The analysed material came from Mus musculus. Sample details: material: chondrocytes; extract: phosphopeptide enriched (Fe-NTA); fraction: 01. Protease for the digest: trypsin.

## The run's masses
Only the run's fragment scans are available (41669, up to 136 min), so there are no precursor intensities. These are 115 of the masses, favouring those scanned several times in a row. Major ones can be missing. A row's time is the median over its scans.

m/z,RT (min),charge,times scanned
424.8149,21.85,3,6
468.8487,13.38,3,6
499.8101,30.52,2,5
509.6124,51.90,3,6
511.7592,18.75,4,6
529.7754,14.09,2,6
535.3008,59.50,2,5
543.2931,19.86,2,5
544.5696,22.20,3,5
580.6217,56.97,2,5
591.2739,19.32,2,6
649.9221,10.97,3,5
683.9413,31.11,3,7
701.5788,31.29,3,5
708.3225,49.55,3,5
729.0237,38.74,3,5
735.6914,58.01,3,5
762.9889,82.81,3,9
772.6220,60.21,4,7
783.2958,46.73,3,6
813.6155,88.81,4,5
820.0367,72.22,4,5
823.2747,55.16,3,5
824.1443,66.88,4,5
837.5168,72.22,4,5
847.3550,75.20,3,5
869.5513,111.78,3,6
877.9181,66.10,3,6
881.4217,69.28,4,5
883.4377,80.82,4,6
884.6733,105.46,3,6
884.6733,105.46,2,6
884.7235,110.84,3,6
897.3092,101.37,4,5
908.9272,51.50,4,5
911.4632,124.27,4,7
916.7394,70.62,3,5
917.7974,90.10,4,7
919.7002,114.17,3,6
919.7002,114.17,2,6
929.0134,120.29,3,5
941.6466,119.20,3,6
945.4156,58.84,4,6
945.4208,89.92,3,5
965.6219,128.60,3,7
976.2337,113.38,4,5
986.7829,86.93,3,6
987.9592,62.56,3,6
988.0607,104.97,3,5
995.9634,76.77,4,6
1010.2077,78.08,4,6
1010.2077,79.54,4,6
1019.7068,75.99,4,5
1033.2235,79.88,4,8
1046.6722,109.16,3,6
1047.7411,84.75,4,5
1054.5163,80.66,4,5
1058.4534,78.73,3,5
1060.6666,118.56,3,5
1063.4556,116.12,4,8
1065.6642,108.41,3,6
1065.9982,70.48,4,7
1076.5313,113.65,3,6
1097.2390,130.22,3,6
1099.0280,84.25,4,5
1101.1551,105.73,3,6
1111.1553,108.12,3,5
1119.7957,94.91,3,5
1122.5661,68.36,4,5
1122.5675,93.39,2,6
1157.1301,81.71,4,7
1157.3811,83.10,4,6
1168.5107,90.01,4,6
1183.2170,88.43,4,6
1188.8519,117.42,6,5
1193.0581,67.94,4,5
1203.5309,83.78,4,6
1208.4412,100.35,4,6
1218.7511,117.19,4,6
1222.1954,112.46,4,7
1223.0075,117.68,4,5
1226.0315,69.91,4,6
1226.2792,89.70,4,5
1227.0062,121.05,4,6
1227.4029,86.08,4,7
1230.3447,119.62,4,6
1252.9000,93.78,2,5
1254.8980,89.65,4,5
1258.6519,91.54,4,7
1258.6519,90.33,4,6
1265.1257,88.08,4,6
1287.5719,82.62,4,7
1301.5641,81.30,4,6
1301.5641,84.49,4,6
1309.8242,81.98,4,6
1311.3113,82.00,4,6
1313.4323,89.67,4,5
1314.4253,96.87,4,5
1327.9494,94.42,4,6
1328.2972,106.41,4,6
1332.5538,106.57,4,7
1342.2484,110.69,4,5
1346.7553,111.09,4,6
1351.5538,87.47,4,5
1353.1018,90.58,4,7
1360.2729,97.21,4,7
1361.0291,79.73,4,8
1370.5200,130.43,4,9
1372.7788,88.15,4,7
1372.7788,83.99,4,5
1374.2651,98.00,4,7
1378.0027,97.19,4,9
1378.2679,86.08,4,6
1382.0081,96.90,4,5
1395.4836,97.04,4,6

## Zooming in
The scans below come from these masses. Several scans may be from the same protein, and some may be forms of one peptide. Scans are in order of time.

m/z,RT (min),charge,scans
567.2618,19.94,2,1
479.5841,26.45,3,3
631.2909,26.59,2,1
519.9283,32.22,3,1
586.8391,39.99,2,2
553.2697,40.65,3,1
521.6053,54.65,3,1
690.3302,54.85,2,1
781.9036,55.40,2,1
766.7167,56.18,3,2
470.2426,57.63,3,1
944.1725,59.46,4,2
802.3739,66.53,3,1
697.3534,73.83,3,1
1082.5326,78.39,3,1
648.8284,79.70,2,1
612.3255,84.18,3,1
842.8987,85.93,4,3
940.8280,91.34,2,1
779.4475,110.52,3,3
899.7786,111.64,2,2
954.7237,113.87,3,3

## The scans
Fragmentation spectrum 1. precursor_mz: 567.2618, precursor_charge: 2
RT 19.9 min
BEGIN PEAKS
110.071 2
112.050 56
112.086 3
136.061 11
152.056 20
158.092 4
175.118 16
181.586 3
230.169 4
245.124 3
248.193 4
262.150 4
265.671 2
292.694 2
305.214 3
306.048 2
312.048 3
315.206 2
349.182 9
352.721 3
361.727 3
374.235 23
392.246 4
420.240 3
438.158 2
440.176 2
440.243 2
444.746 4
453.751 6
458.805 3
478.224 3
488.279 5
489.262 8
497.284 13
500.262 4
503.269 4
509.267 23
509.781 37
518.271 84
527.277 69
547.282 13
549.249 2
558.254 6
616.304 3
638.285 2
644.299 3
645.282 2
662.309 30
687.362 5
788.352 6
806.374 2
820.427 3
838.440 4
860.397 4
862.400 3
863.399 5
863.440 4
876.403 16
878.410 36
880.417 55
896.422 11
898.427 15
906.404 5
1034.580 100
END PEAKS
First choice: [TMTpro]-S[Phospho]PSESSR (confidence 0.95)
From: NK-tumor recognition protein (Nktr, P30415) (or a close relative)
Annotation: {"imm(R-NH3)": 112.086, "y1-NH3": 158.092, "y1": 175.118, "y2-NH3": 245.124, "y2": 262.150, "tag ion": 305.214, "y3": 349.182, "y4": 478.224, "precursor-H3PO4²⁺": 518.271, "precursor-H2O²⁺": 558.254, "b3-H2O": 638.285, "y6-H2O": 644.299, "y6-NH3": 645.282, "y6": 662.309, "b4-H3PO4": 687.362}

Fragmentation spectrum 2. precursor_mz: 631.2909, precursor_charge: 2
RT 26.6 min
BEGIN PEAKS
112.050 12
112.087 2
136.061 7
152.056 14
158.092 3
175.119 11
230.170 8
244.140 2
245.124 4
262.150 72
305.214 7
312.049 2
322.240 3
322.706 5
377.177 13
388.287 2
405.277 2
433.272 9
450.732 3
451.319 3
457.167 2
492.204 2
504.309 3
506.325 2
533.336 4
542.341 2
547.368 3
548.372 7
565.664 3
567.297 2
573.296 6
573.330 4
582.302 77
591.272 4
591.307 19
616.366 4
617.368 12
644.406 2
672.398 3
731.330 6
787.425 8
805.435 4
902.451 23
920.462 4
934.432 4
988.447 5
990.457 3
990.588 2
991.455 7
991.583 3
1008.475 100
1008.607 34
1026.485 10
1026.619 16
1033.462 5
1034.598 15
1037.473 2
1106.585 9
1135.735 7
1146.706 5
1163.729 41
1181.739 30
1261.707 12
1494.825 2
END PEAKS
First choice: [TMTpro]-QAS[Phospho]VDDSR (confidence 0.99)
From: Protein phosphatase Slingshot homolog 3 (Ssh3, Q8K330)
Annotation: {"imm(R-NH3)": 112.087, "y1-NH3": 158.092, "y1": 175.119, "y2-H2O": 244.140, "y2-NH3": 245.124, "y2": 262.150, "tag ion": 305.214, "y3": 377.177, "a1": 405.277, "b1": 433.272, "y4": 492.204, "b2": 504.309, "b3-H3PO4": 573.330, "precursor-H3PO4²⁺": 582.302, "y5": 591.272, "b4-H3PO4": 672.398, "y7-H3PO4": 731.330, "b5-H3PO4": 787.425, "b6-H3PO4": 902.451}

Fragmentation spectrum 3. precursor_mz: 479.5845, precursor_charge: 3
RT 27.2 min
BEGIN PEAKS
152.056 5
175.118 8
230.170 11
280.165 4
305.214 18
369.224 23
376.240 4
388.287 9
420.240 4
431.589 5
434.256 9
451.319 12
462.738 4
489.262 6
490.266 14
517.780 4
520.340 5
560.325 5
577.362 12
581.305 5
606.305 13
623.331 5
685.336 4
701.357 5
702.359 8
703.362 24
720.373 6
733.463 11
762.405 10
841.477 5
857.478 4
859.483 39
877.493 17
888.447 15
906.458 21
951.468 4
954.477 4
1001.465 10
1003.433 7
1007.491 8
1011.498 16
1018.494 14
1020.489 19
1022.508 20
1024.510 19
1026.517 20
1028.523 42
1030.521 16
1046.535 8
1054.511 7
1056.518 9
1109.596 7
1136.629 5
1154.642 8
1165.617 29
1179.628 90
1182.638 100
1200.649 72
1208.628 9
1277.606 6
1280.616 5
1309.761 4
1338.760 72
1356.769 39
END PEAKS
First choice: [TMTpro]-EGDRGS[Phospho]K[TMTpro] (confidence 0.85)
From: Plexin-A4 (Plxna4, Q80UG2) (or a close relative)
Annotation: {"tag ion": 305.214, "b1": 434.256, "y1": 451.319, "y2-H3PO4": 520.340, "y3-H3PO4": 577.362, "b3": 606.305, "y4-H3PO4": 733.463, "b4": 762.405, "b6-H3PO4": 888.447}

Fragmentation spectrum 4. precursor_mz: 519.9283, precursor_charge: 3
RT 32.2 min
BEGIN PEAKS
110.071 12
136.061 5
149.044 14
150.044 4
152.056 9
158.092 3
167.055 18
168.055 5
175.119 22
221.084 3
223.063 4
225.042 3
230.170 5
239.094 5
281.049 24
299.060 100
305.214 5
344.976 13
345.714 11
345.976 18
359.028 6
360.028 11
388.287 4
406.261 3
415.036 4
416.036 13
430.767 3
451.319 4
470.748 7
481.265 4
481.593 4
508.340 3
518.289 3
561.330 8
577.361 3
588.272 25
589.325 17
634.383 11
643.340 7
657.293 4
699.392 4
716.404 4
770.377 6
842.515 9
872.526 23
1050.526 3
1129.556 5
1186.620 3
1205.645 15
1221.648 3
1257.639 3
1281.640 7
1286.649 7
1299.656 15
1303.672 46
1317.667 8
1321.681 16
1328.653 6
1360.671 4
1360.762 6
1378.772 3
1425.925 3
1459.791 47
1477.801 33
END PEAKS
First choice: [TMTpro]-TQRLS[Phospho]PNSDR (confidence 0.98)
From: CASP8-associated protein 2 (Casp8ap2, Q9WUF3)
Annotation: {"y1-NH3": 158.092, "y1": 175.119, "tag ion": 305.214, "b3²⁺": 345.714, "b1": 406.261, "y5": 588.272, "b9-H3PO4²⁺": 643.340, "y6-H3PO4": 657.293, "y7-H3PO4": 770.377, "b5-H3PO4": 872.526, "b6-NH3": 1050.526}

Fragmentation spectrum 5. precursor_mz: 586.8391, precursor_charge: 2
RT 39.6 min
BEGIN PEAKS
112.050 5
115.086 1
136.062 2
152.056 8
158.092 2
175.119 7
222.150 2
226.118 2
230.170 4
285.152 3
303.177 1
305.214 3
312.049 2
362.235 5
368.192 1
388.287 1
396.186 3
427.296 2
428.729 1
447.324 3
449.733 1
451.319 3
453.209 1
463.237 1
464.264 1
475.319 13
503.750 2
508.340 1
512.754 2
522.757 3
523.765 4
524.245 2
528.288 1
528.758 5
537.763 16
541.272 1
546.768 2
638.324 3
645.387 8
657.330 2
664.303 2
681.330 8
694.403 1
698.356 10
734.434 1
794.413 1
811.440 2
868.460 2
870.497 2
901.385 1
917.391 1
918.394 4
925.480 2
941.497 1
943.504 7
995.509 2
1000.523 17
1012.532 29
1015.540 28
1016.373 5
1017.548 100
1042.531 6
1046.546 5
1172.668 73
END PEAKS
First choice: [TMTpro]-GLEVHSAR (confidence 0.50)
From: Cilia- and flagella-associated protein 74 (Cfap74, Q3UY96), if the peptide is right
Annotation: {"y1-NH3": 158.092, "y1": 175.119, "tag ion": 305.214, "b1": 362.235, "a2": 447.324, "b6²⁺": 464.264, "b2": 475.319, "y6-NH3": 681.330, "y6": 698.356, "y7-NH3": 794.413, "y7": 811.440, "precursor": 1172.668}

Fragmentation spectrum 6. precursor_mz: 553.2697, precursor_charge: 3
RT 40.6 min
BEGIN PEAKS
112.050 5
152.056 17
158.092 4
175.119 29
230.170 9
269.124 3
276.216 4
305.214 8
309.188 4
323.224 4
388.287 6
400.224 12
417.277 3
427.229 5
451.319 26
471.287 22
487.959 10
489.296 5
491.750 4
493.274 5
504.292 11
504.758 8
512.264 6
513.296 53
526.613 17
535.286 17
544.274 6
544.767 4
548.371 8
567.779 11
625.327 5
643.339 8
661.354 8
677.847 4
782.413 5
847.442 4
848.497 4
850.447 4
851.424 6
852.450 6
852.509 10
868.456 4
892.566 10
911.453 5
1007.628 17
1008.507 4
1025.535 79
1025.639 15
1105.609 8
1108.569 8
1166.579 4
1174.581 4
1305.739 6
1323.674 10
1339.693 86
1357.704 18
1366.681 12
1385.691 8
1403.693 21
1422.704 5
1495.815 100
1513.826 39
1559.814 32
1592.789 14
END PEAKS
First choice: [TMTpro]-M[Oxidation]T[Phospho]PEREPLER (confidence 0.99)
From: Mediator of DNA damage checkpoint protein 1 (Mdc1, Q5PSV9)
Annotation: {"y1-NH3": 158.092, "y1": 175.119, "tag ion": 305.214, "y6²⁺": 400.224, "y8-NH3²⁺": 504.758, "b2-H3PO4": 535.286, "y5-H2O": 625.327, "y5": 643.339, "y6-NH3": 782.413, "y7-NH3": 911.453, "y8-NH3": 1008.507, "y8": 1025.535, "y9-H3PO4": 1108.569, "b9-H3PO4": 1385.691}

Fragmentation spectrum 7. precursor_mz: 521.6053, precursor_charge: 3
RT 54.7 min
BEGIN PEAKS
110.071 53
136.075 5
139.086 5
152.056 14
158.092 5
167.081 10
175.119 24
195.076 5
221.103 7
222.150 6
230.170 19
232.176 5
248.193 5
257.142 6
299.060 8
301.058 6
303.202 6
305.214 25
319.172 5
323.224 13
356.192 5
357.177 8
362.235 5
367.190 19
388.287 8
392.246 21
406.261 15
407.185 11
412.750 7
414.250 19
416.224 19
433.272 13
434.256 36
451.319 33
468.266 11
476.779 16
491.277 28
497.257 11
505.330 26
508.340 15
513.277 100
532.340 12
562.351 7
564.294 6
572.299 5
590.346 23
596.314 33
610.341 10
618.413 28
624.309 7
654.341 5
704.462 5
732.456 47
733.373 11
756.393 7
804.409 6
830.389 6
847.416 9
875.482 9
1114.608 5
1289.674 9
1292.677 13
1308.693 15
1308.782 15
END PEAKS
First choice: [TMTpro]-SLLNHT[Phospho]PPSGR (confidence 0.90); alternatively [TMTpro]-GEVVS[Phospho]PLANHR (confidence 0.05)
Another sequence also explains some of the peaks.
Annotation, taking the likeliest candidate: {"imm(H)": 110.071, "y1-NH3": 158.092, "y1": 175.119, "y5²⁺": 257.142, "tag ion": 305.214, "y3": 319.172, "y7-H3PO4²⁺": 367.190, "b1": 392.246, "y4": 416.224, "b6-H3PO4²⁺": 476.779, "b2": 505.330, "y5": 513.277, "y6-H3PO4": 596.314, "b3": 618.413, "a4": 704.462, "b4": 732.456, "y7-H3PO4": 733.373, "y8-H3PO4": 847.416}

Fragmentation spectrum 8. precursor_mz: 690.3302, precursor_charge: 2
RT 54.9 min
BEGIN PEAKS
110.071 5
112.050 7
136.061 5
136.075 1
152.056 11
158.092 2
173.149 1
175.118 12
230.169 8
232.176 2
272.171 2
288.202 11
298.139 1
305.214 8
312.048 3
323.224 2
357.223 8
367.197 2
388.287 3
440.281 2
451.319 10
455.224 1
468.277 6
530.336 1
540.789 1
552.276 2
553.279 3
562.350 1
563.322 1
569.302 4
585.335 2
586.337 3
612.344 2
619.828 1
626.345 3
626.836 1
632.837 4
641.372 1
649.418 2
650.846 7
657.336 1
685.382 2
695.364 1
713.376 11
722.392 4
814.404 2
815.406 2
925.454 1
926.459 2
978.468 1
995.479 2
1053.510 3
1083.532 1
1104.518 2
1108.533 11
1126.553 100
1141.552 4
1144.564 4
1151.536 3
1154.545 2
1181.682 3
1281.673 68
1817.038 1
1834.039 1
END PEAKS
First choice: [TMTpro]-YTGSPDS[Phospho]LR (confidence 0.99)
From: Plexin-A4 (Plxna4, Q80UG2) (or a close relative)
Annotation: {"imm(Y)": 136.075, "y1-NH3": 158.092, "y1": 175.118, "y2": 288.202, "tag ion": 305.214, "y3-H3PO4": 357.223, "a1": 440.281, "b1": 468.277, "y5-H3PO4": 569.302, "b3": 626.345, "a4": 685.382, "b4-H2O": 695.364, "b4": 713.376, "y8-H3PO4": 814.404, "b6": 925.454}

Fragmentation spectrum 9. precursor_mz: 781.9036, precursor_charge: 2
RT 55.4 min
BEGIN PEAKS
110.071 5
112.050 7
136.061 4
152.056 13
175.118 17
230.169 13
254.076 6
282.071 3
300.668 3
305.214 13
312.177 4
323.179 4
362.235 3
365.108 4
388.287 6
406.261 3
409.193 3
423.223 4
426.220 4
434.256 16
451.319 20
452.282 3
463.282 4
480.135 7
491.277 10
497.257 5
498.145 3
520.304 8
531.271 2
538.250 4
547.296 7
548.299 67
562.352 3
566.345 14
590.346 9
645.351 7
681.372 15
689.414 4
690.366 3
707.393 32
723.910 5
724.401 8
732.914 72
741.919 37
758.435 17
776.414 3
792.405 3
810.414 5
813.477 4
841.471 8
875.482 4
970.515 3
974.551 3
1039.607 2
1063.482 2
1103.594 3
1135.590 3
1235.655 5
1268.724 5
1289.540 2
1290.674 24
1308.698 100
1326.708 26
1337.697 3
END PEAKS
First choice: [TMTpro]-GEVVS[Phospho]PLANHR (confidence 0.99)
From: NK-tumor recognition protein (Nktr, P30415)
Annotation: {"imm(H)": 110.071, "y1": 175.118, "tag ion": 305.214, "y2": 312.177, "b1": 362.235, "y3-NH3": 409.193, "y3": 426.220, "a2": 463.282, "b2": 491.277, "y4": 497.257, "a3": 562.352, "b3": 590.346, "b4": 689.414, "y6-NH3": 690.366, "y6": 707.393, "precursor-H3PO4²⁺": 732.914, "b5-H3PO4": 758.435, "y7-H3PO4": 776.414, "y8-H3PO4": 875.482, "y9-H3PO4": 974.551, "b8-H3PO4": 1039.607, "y10-H3PO4": 1103.594}

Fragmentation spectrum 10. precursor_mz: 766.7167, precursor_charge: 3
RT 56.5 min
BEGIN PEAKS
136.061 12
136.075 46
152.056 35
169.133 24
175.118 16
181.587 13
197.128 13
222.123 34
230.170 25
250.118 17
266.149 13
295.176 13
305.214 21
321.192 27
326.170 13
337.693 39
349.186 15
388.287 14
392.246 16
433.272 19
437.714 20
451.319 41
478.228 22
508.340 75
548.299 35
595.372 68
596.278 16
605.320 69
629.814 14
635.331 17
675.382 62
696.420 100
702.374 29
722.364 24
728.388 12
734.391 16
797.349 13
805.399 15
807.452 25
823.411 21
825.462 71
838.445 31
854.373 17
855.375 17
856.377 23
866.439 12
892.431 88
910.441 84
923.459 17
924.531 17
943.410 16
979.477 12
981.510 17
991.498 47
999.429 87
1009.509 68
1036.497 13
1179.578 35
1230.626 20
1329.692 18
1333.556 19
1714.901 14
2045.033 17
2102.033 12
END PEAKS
First choice: [TMTpro]-QDSSTSVTS[Phospho]PVETSGK[TMTpro] (confidence 0.90); alternatively [TMTpro]-QDSSTSVT[Phospho]SPVETSGK[TMTpro] (confidence 0.10)
Same sequence; the site is what is uncertain.
From: NK-tumor recognition protein (Nktr, P30415)
Annotation, taking the likeliest candidate: {"PV-CO internal": 169.133, "PV internal": 197.128, "tag ion": 305.214, "PVE internal": 326.170, "b1": 433.272, "y1": 451.319, "y2": 508.340, "b2": 548.299, "y3": 595.372, "b3": 635.331, "y4": 696.420, "b4": 722.364, "b5-H2O": 805.399, "y5-H2O": 807.452, "b5": 823.411, "y5": 825.462, "b6-H2O": 892.431, "b6": 910.441, "y6": 924.531, "a7": 981.510, "b7-H2O": 991.498, "b7": 1009.509, "b9-H3PO4": 1179.578}

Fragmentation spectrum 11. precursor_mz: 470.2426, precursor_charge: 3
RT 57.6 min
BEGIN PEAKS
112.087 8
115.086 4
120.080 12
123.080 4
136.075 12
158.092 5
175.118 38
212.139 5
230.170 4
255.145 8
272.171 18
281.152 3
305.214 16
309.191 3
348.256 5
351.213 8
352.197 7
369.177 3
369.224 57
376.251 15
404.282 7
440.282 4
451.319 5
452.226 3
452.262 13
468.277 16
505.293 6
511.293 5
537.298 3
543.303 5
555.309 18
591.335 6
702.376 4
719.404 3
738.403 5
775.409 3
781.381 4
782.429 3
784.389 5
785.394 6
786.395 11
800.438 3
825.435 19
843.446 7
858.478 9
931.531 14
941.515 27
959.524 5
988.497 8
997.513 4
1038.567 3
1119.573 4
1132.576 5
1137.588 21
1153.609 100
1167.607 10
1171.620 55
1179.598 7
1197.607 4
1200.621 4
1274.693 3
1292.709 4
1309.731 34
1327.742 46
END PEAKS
First choice: [TMTpro]-YSFRT[Phospho]PPR picked at isotope +1 (confidence 0.99)
From: Treslin (Ticrr, Q8BQ33)
Annotation: {"imm(R-NH3)": 112.087, "imm(F)": 120.080, "imm(Y)": 136.075, "y1-NH3": 158.092, "y1": 175.118, "y2-NH3": 255.145, "y2": 272.171, "tag ion": 305.214, "y3-H2O": 351.213, "y3-NH3": 352.197, "y3": 369.224, "a1": 440.282, "y4-H3PO4": 452.262, "b1": 468.277, "b2-H2O": 537.298, "b2": 555.309, "b3": 702.376, "b4": 858.478, "b5-H3PO4": 941.515, "b6-H3PO4": 1038.567}

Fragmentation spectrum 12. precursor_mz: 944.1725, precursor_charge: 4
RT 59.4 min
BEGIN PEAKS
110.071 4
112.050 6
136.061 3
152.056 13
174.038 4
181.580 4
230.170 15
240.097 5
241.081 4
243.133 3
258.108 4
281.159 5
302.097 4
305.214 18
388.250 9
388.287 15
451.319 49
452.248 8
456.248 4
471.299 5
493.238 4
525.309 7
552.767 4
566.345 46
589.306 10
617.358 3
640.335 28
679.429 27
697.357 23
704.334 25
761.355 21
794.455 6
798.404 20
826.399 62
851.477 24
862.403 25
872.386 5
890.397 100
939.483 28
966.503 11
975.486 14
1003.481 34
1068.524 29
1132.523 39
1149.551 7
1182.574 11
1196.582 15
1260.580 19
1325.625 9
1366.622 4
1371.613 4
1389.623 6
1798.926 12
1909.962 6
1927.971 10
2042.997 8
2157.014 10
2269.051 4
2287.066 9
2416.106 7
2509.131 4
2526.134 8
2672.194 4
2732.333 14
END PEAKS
First choice: [TMTpro]-M[Oxidation]HDGELEQEEDDEK[TMTpro]S[Phospho]DSEDGDLDK[TMTpro] (confidence 0.90); alternatively [TMTpro]-M[Oxidation]HDGELEQEEDDEK[TMTpro]SDS[Phospho]EDGDLDK[TMTpro] (confidence 0.05)
Same sequence; the site is what is uncertain.
From: Midasin (Mdn1, A2ANY6)
Annotation, taking the likeliest candidate: {"imm(H)": 110.071, "EQ-H2O internal": 240.097, "EL internal": 243.133, "EQ internal": 258.108, "DGE internal": 302.097, "tag ion": 305.214, "y1": 451.319, "b1": 452.248, "b6-H2O²⁺": 493.238, "b2-CH4SO": 525.309, "y2": 566.345, "b2": 589.306, "b3-CH4SO": 640.335, "y3": 679.429, "b4-CH4SO": 697.357, "b3": 704.334, "b4": 761.355, "y4": 794.455, "b5-CH4SO": 826.399, "y5": 851.477, "a5": 862.403, "b5-H2O": 872.386, "b5": 890.397, "b6-CH4SO": 939.483, "y6": 966.503, "a6": 975.486, "b6": 1003.481, "b7-CH4SO": 1068.524, "b7": 1132.523, "y8": 1182.574, "b8-CH4SO": 1196.582, "b8": 1260.580, "b9-CH4SO": 1325.625, "y10-H3PO4": 1366.622, "b9-H2O": 1371.613, "b9": 1389.623, "y11-H3PO4": 1798.926, "y12-H3PO4": 1927.971, "y13-H3PO4": 2042.997, "y15-H3PO4": 2287.066, "y16-H3PO4": 2416.106}

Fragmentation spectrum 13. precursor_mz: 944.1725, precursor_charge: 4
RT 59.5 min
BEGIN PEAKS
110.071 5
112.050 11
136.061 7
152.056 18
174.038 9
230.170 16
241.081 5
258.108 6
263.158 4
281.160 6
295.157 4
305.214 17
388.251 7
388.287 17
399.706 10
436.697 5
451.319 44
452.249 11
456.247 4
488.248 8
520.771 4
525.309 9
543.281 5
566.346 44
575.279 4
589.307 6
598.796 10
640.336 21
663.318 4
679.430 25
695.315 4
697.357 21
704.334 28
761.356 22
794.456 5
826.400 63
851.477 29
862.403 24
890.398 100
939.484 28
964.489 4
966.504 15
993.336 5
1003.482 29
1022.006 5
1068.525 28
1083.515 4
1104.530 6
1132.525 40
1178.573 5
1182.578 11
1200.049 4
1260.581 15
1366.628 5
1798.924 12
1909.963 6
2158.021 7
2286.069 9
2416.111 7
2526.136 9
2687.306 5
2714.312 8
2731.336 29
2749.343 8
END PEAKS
Same precursor as scan 12 and at about the same time. Recurring here: scan 12's b8, y1, y2, y3, y4, y5, y6 and y8.
First choice: [TMTpro]-M[Oxidation]HDGELEQEEDDEK[TMTpro]S[Phospho]DSEDGDLDK[TMTpro] (confidence 0.95); alternatively [TMTpro]-M[Oxidation]HDGELEQEEDDEK[TMTpro]SDS[Phospho]EDGDLDK[TMTpro] (confidence 0.05)
Same sequence; the site is what is uncertain.
From: Midasin (Mdn1, A2ANY6)
Annotation, taking the likeliest candidate: {"imm(H)": 110.071, "EQ internal": 258.108, "b2²⁺": 295.157, "tag ion": 305.214, "b5-H2O²⁺": 436.697, "y1": 451.319, "b1": 452.249, "b2-CH4SO": 525.309, "y2": 566.346, "b2": 589.307, "b3-CH4SO": 640.336, "y3": 679.430, "b9²⁺": 695.315, "b4-CH4SO": 697.357, "b3": 704.334, "b4": 761.356, "y4": 794.456, "b5-CH4SO": 826.400, "y5": 851.477, "a5": 862.403, "b5": 890.398, "b6-CH4SO": 939.484, "y12-H3PO4²⁺": 964.489, "y6": 966.504, "b6": 1003.482, "y13-H3PO4²⁺": 1022.006, "b7-CH4SO": 1068.525, "a7": 1104.530, "b7": 1132.525, "y8": 1182.578, "b8": 1260.581, "y10-H3PO4": 1366.628, "y11-H3PO4": 1798.924, "y14-H3PO4": 2158.021, "y16-H3PO4": 2416.111}

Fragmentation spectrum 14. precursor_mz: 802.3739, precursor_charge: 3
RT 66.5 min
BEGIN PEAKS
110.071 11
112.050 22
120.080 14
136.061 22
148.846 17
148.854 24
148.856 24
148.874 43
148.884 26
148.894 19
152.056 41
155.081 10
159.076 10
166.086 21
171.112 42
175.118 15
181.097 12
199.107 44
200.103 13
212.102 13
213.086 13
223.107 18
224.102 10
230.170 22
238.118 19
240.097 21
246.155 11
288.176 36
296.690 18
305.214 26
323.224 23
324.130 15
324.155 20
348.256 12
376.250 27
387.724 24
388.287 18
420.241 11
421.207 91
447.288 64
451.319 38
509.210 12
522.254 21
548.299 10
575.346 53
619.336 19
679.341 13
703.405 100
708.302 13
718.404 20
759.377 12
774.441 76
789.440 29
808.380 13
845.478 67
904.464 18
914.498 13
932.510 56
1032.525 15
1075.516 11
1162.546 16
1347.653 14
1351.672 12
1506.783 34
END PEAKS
First choice: [TMTpro]-AAQQAASS[Phospho]SGQGQQAQTPTGF (confidence 0.45); alternatively [TMTpro]-AAQQAASSS[Phospho]GQGQQAQTPTGF (confidence 0.45)
Same sequence; the site is what is uncertain.
From: Isoform 2 of Casein kinase I isoform alpha (Csnk1a1, Q8BK63-2) (or a close relative)
Annotation, taking the likeliest candidate: {"imm(F)": 120.080, "AS internal": 159.076, "y1": 166.086, "TP-CO internal": 171.112, "TP-H2O internal": 181.097, "TP internal": 199.107, "AQ internal": 200.103, "y2": 223.107, "tag ion": 305.214, "y3": 324.155, "a1": 348.256, "b1": 376.250, "y4": 421.207, "b2": 447.288, "y5": 522.254, "b3": 575.346, "b4": 703.405, "b5": 774.441, "b6": 845.478, "b7-H2O": 914.498, "b7": 932.510, "y11": 1162.546}

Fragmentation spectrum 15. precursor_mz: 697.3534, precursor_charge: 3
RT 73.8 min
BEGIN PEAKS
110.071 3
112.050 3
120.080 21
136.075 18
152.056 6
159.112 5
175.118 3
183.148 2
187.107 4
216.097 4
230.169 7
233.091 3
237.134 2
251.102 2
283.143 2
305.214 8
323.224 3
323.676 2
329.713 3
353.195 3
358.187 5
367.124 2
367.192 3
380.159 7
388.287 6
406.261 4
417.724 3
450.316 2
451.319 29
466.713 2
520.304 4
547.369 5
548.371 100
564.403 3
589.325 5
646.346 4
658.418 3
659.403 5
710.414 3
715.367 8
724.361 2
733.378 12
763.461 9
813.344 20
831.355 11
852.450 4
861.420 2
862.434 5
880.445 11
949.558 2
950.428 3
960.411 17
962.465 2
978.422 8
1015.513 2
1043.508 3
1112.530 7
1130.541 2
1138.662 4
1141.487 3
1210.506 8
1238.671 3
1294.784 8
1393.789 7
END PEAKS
First choice: [TMTpro]-TNS[Phospho]GSFYSVSQPK[TMTpro] (confidence 0.99)
From: Treslin (Ticrr, Q8BQ33)
Annotation: {"imm(F)": 120.080, "imm(Y)": 136.075, "SV-CO internal": 159.112, "SV internal": 187.107, "SQ internal": 216.097, "YS-H2O internal": 233.091, "YS internal": 251.102, "tag ion": 305.214, "b1": 406.261, "y1": 451.319, "b2": 520.304, "y2": 548.371, "b3-H3PO4": 589.325, "b4-H3PO4": 646.346, "y3-H2O": 658.418, "y3-NH3": 659.403, "b5-H3PO4": 733.378, "y4": 763.461, "b5-H2O": 813.344, "b5": 831.355, "b6-H3PO4": 880.445, "y6": 949.558, "a6": 950.428, "b6-H2O": 960.411, "b6": 978.422, "b7-H3PO4": 1043.508, "b8-H3PO4": 1130.541, "b7": 1141.487, "b8-H2O": 1210.506}

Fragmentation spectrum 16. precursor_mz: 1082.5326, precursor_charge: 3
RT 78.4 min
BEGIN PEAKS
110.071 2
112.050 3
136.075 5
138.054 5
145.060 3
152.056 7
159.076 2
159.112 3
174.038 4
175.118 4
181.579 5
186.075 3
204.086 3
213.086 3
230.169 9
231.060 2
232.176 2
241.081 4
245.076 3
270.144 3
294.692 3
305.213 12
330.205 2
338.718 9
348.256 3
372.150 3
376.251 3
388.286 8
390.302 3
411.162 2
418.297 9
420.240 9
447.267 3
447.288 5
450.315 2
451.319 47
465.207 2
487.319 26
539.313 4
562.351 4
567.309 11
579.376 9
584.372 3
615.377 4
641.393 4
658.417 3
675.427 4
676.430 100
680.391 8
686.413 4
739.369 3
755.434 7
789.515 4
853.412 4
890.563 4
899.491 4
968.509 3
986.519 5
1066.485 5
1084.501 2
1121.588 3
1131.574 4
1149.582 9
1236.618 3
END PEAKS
First choice: [TMTpro]-LS[Phospho]PGNSGSYSSGGSSASASGSSVTIPQK[TMTpro] (confidence 0.99)
From: AF4/FMR2 family member 4 (Aff4, Q9ESC8)
Annotation: {"imm(Y)": 136.075, "SG internal": 145.060, "SA internal": 159.076, "tag ion": 305.213, "y3-NH3²⁺": 330.205, "y3²⁺": 338.718, "a1": 390.302, "b1": 418.297, "y1": 451.319, "b2-H3PO4": 487.319, "y2-NH3": 562.351, "y2": 579.376, "b3-H3PO4": 584.372, "b4-H3PO4": 641.393, "y3-H2O": 658.417, "y3": 676.430, "b4": 739.369, "b5-H3PO4": 755.434, "y4": 789.515, "b5": 853.412, "y5": 890.563, "b7-H3PO4": 899.491, "b8-H3PO4": 986.519, "b8-H2O": 1066.485, "b8": 1084.501, "b9-H3PO4": 1149.582, "b10-H3PO4": 1236.618}

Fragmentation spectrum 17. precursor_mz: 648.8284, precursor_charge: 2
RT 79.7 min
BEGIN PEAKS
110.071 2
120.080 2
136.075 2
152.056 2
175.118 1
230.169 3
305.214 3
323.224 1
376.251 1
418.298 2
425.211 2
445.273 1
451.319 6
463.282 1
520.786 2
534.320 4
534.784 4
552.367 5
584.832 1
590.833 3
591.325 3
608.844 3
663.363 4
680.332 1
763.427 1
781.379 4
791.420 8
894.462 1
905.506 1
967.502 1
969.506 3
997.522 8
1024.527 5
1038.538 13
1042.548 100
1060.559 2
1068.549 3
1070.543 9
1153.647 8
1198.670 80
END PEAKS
First choice: no reliable match

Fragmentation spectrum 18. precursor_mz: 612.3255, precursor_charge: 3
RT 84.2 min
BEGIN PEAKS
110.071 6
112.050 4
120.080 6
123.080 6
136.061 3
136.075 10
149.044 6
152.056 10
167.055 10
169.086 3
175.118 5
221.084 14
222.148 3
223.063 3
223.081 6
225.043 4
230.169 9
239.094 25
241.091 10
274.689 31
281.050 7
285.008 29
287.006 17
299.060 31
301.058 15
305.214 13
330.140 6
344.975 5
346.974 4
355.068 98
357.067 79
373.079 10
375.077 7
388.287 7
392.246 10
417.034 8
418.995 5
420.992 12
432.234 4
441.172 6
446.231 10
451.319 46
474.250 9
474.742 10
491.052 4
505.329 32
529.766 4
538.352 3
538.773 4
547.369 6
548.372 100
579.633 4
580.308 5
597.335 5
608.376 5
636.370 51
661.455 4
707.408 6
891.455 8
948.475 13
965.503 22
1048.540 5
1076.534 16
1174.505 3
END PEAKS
First choice: [TMTpro]-SLMAS[Phospho]DGQLPK[TMTpro] (confidence 0.99)
From: Sarcospan (Sspn, Q62147)
Annotation: {"y2²⁺": 274.689, "tag ion": 305.214, "b1": 392.246, "y1": 451.319, "b2": 505.329, "y2": 548.372, "a3": 608.376, "b3": 636.370, "y3": 661.455, "b4": 707.408, "b6-H3PO4": 891.455, "b7-H3PO4": 948.475, "b8-H3PO4": 1076.534, "b8": 1174.505}

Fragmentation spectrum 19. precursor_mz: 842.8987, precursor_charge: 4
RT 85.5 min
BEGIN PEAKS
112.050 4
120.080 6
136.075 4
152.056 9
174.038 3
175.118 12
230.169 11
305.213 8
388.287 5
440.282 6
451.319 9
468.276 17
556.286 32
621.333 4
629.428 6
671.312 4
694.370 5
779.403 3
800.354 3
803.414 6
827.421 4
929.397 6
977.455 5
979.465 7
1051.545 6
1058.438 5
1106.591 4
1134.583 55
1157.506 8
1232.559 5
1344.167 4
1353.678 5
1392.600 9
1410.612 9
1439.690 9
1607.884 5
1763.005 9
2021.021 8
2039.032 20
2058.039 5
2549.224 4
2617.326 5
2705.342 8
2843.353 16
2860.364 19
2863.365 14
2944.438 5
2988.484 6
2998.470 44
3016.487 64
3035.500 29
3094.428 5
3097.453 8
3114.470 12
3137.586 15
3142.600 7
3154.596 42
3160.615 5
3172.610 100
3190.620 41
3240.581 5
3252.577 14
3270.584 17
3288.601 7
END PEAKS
First choice: [TMTpro]-YPESNRT[Phospho]PVK[TMTpro]PS[Phospho]SVEEEDSFFR (confidence 0.50); alternatively [TMTpro]-YPESNRT[Phospho]PVK[TMTpro]PSS[Phospho]VEEEDSFFR (confidence 0.45)
Same sequence; the site is what is uncertain.
From: AF4/FMR2 family member 4 (Aff4, Q9ESC8)
Annotation, taking the likeliest candidate: {"imm(F)": 120.080, "imm(Y)": 136.075, "y1": 175.118, "tag ion": 305.213, "a1": 440.282, "b1": 468.276, "y4": 556.286, "PVK[TMTpro] internal": 629.428, "y5": 671.312, "b3": 694.370, "y6": 800.354, "y7": 929.397, "b6": 1051.545, "y8": 1058.438, "b7-H3PO4": 1134.583, "y9": 1157.506, "b7": 1232.559, "y12-H3PO4": 1410.612, "b10-H3PO4": 1763.005, "y15-H3PO4": 2039.032}

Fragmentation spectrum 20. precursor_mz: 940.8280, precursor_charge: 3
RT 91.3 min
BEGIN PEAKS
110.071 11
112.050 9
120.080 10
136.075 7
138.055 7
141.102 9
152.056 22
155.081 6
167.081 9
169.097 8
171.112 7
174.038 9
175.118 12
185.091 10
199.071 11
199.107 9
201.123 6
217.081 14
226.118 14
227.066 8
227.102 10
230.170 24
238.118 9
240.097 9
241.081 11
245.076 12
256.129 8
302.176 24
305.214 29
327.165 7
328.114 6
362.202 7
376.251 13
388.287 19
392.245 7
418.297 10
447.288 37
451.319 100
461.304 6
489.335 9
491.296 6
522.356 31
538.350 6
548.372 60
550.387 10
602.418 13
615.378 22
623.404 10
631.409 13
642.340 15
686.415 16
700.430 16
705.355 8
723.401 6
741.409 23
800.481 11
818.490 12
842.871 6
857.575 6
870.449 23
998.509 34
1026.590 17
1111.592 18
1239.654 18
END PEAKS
First choice: [TMTpro]-SYSVEQLQPSALAPQTST[Phospho]PK[TMTpro] (confidence 0.85); alternatively [TMTpro]-SYSVEQLQPSALAPQTS[Phospho]TPK[TMTpro] (confidence 0.05)
Same sequence; the site is what is uncertain.
From: cDNA sequence BC034090 (BC034090, A0A087WP46)
Annotation, taking the likeliest candidate: {"imm(Y)": 136.075, "PSA-H2O internal": 238.118, "PSA internal": 256.129, "tag ion": 305.214, "PQT internal": 327.165, "b1": 392.245, "y1": 451.319, "y2": 548.372, "y3-H3PO4": 631.409, "b3": 642.340, "b4-H2O": 723.401, "b4": 741.409, "b5": 870.449, "b6": 998.509, "b7": 1111.592, "b8": 1239.654}

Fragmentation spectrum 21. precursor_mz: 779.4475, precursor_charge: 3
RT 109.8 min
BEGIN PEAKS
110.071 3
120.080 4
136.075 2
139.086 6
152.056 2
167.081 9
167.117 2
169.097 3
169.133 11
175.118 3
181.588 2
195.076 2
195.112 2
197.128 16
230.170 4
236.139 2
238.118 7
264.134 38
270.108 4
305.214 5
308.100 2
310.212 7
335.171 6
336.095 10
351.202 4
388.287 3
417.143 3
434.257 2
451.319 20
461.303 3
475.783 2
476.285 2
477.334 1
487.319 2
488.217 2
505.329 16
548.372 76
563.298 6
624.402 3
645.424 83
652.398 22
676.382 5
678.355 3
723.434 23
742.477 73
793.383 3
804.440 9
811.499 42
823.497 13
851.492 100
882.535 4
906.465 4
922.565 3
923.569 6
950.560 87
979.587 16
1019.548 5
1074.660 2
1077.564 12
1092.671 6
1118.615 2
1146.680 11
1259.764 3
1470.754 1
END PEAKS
First choice: [TMTpro]-TVFAGAVPVLPAS[Phospho]PPPK[TMTpro] (confidence 0.99)
From: Epidermal growth factor receptor substrate 15-like 1 (Eps15l1, Q60902)
Annotation: {"imm(F)": 120.080, "PP-CO internal": 167.117, "PA internal": 169.097, "VP-CO internal": 169.133, "PP internal": 195.112, "VP internal": 197.128, "tag ion": 305.214, "PVL internal": 310.212, "PAS[Phospho] internal": 336.095, "y1": 451.319, "a2": 477.334, "b2-H2O": 487.319, "b2": 505.329, "y2": 548.372, "a3": 624.402, "y3": 645.424, "b3": 652.398, "b4": 723.434, "y4": 742.477, "y5-H3PO4": 811.499, "a6": 823.497, "b6": 851.492, "y6-H3PO4": 882.535, "a7": 922.565, "b7": 950.560, "y7-H3PO4": 979.587, "y7": 1077.564, "y8-H3PO4": 1092.671, "b9": 1146.680, "b10": 1259.764}

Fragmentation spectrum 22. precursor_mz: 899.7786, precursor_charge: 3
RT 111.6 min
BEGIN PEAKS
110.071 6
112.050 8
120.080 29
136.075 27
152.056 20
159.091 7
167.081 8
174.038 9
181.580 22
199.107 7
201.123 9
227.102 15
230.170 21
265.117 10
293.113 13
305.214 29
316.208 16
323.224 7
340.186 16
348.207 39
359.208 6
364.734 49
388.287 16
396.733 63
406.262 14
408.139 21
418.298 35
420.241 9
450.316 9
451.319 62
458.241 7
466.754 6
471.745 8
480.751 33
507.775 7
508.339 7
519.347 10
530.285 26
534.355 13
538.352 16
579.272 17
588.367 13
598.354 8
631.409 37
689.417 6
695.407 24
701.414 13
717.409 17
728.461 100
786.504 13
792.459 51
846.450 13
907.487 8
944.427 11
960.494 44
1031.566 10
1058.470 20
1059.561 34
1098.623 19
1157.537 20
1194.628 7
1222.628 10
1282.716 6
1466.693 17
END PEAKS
First choice: [TMTpro]-TLS[Phospho]EENVYEDILDPPM[Oxidation]K[TMTpro] (confidence 0.99)
From: DENN domain-containing protein 2A (Dennd2a, Q8C4S8)
Annotation: {"imm(Y)": 136.075, "YE-CO internal": 265.117, "YE internal": 293.113, "tag ion": 305.214, "y3-CH4SO²⁺": 316.208, "y3²⁺": 348.207, "y4-CH4SO²⁺": 364.734, "y4²⁺": 396.733, "b1": 406.262, "YED internal": 408.139, "y1": 451.319, "b2": 519.347, "y2-CH4SO": 534.355, "b3-H3PO4": 588.367, "y2": 598.354, "y3-CH4SO": 631.409, "y3": 695.407, "b4-H3PO4": 717.409, "y4-CH4SO": 728.461, "y4": 792.459, "b5-H3PO4": 846.450, "y5": 907.487, "b5": 944.427, "b6-H3PO4": 960.494, "b6": 1058.470, "b7-H3PO4": 1059.561, "b7": 1157.537, "b8-H3PO4": 1222.628, "b10-H3PO4": 1466.693}

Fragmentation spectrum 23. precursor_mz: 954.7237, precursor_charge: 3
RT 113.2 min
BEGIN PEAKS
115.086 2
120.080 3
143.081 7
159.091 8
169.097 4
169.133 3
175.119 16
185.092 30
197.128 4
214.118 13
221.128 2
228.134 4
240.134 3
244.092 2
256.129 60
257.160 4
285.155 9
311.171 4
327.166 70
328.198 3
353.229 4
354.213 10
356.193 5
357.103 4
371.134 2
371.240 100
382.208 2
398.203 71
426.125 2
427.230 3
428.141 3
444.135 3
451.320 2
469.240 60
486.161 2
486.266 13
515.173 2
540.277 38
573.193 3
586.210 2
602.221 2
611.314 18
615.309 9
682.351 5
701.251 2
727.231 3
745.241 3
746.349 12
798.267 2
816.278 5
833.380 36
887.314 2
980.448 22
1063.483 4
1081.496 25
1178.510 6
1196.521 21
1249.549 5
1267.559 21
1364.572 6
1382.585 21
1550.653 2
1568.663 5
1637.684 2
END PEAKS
First choice: [Acetyl]-AAAAAAAAAAGDSDS[Phospho]WDADTFSMEDPVR (confidence 0.50); alternatively [Acetyl]-AAAAAAAAAAGDS[Phospho]DSWDADTFSMEDPVR (confidence 0.50)
Same sequence; the site is what is uncertain.
From: Eukaryotic translation initiation factor 3 subunit J-A (Eif3j1, Q3UGC7) (or a close relative)
Annotation, taking the likeliest candidate: {"AA-CO internal": 115.086, "imm(F)": 120.080, "AA internal": 143.081, "imm(W)": 159.091, "PV-CO internal": 169.133, "y1": 175.119, "b2": 185.092, "PV internal": 197.128, "AAA internal": 214.118, "a3": 228.134, "AGD internal": 244.092, "b3": 256.129, "y2-NH3": 257.160, "AAAA internal": 285.155, "b4": 327.166, "y3-H2O": 353.229, "y3-NH3": 354.213, "y3": 371.240, "b5": 398.203, "b6": 469.240, "y4": 486.266, "b7": 540.277, "b8": 611.314, "y5": 615.309, "b9": 682.351, "y6": 746.349, "y7": 833.380, "y8": 980.448, "y9-H2O": 1063.483, "y9": 1081.496, "y10-H2O": 1178.510, "y10": 1196.521, "y11-H2O": 1249.549, "y11": 1267.559, "y12-H2O": 1364.572, "y12": 1382.585, "y13-H2O": 1550.653, "y13": 1568.663, "y14-H3PO4": 1637.684}

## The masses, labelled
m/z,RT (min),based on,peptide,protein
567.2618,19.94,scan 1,[TMTpro]-S[Phospho]PSESSR,Nktr (or a close relative)
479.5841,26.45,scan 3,[TMTpro]-EGDRGS[Phospho]K[TMTpro],Plxna4 (or a close relative)
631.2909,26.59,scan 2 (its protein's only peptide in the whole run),[TMTpro]-QAS[Phospho]VDDSR,Ssh3 (rests on one peptide)
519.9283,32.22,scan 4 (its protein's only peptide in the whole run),[TMTpro]-TQRLS[Phospho]PNSDR,Casp8ap2 (rests on one peptide)
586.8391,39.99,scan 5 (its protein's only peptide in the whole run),[TMTpro]-GLEVHSAR (uncertain),"Cfap74, if the peptide is right (rests on one peptide)"
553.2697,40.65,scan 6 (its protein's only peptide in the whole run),[TMTpro]-M[Oxidation]T[Phospho]PEREPLER,Mdc1 (rests on one peptide)
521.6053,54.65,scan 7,[TMTpro]-SLLNHT[Phospho]PPSGR,-
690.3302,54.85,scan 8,[TMTpro]-YTGSPDS[Phospho]LR,Plxna4 (or a close relative)
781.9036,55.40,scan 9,[TMTpro]-GEVVS[Phospho]PLANHR,Nktr
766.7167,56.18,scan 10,[TMTpro]-QDSSTSVTS[Phospho]PVETSGK[TMTpro] (site uncertain),Nktr
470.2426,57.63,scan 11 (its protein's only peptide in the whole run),[TMTpro]-YSFRT[Phospho]PPR picked at isotope +1,Ticrr (rests on one peptide)
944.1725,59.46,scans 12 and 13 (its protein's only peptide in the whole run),[TMTpro]-M[Oxidation]HDGELEQEEDDEK[TMTpro]S[Phospho]DSEDGDLDK[TMTpro] (site uncertain),Mdn1 (rests on one peptide)
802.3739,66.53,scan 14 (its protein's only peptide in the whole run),[TMTpro]-AAQQAASS[Phospho]SGQGQQAQTPTGF (site uncertain),Csnk1a1 (or a close relative) (rests on one peptide)
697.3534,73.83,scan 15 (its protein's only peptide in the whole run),[TMTpro]-TNS[Phospho]GSFYSVSQPK[TMTpro],Ticrr (rests on one peptide)
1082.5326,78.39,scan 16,[TMTpro]-LS[Phospho]PGNSGSYSSGGSSASASGSSVTIPQK[TMTpro],Aff4
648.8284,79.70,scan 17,unknown,-
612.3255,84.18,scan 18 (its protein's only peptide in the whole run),[TMTpro]-SLMAS[Phospho]DGQLPK[TMTpro],Sspn (rests on one peptide)
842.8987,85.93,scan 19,[TMTpro]-YPESNRT[Phospho]PVK[TMTpro]PS[Phospho]SVEEEDSFFR (site uncertain),Aff4
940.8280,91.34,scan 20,[TMTpro]-SYSVEQLQPSALAPQTST[Phospho]PK[TMTpro] (site uncertain),cDNA sequence BC034090 (A0A087WP46)
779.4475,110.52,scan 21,[TMTpro]-TVFAGAVPVLPAS[Phospho]PPPK[TMTpro],Eps15l1
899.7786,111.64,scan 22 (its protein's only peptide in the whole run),[TMTpro]-TLS[Phospho]EENVYEDILDPPM[Oxidation]K[TMTpro],Dennd2a (rests on one peptide)
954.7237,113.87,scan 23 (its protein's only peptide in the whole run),[Acetyl]-AAAAAAAAAAGDSDS[Phospho]WDADTFSMEDPVR (site uncertain),Eif3j1 (or a close relative) (rests on one peptide)

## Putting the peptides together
- Scans 1, 9 and 10: 3 peptides of NK-tumor recognition protein (Nktr, P30415). These scans cover residues 1135-1145, 1187-1202 and 1445-1451 of its 1453 residues. 1 of the peptides could also come from a close relative.
- Scans 3 and 8: 2 peptides of Plexin-A4 (Plxna4, Q80UG2). These scans cover residues 1626-1634 and 1664-1670 of its 1893 residues. Each could also come from a close relative.
- Scans 11 and 15: 2 peptides of Treslin (Ticrr, Q8BQ33). These scans cover residues 1025-1037 and 1247-1254 of its 1889 residues.
- Scans 16 and 19: 2 peptides of AF4/FMR2 family member 4 (Aff4, Q9ESC8). These scans cover residues 663-684 and 1058-1085 of its 1160 residues.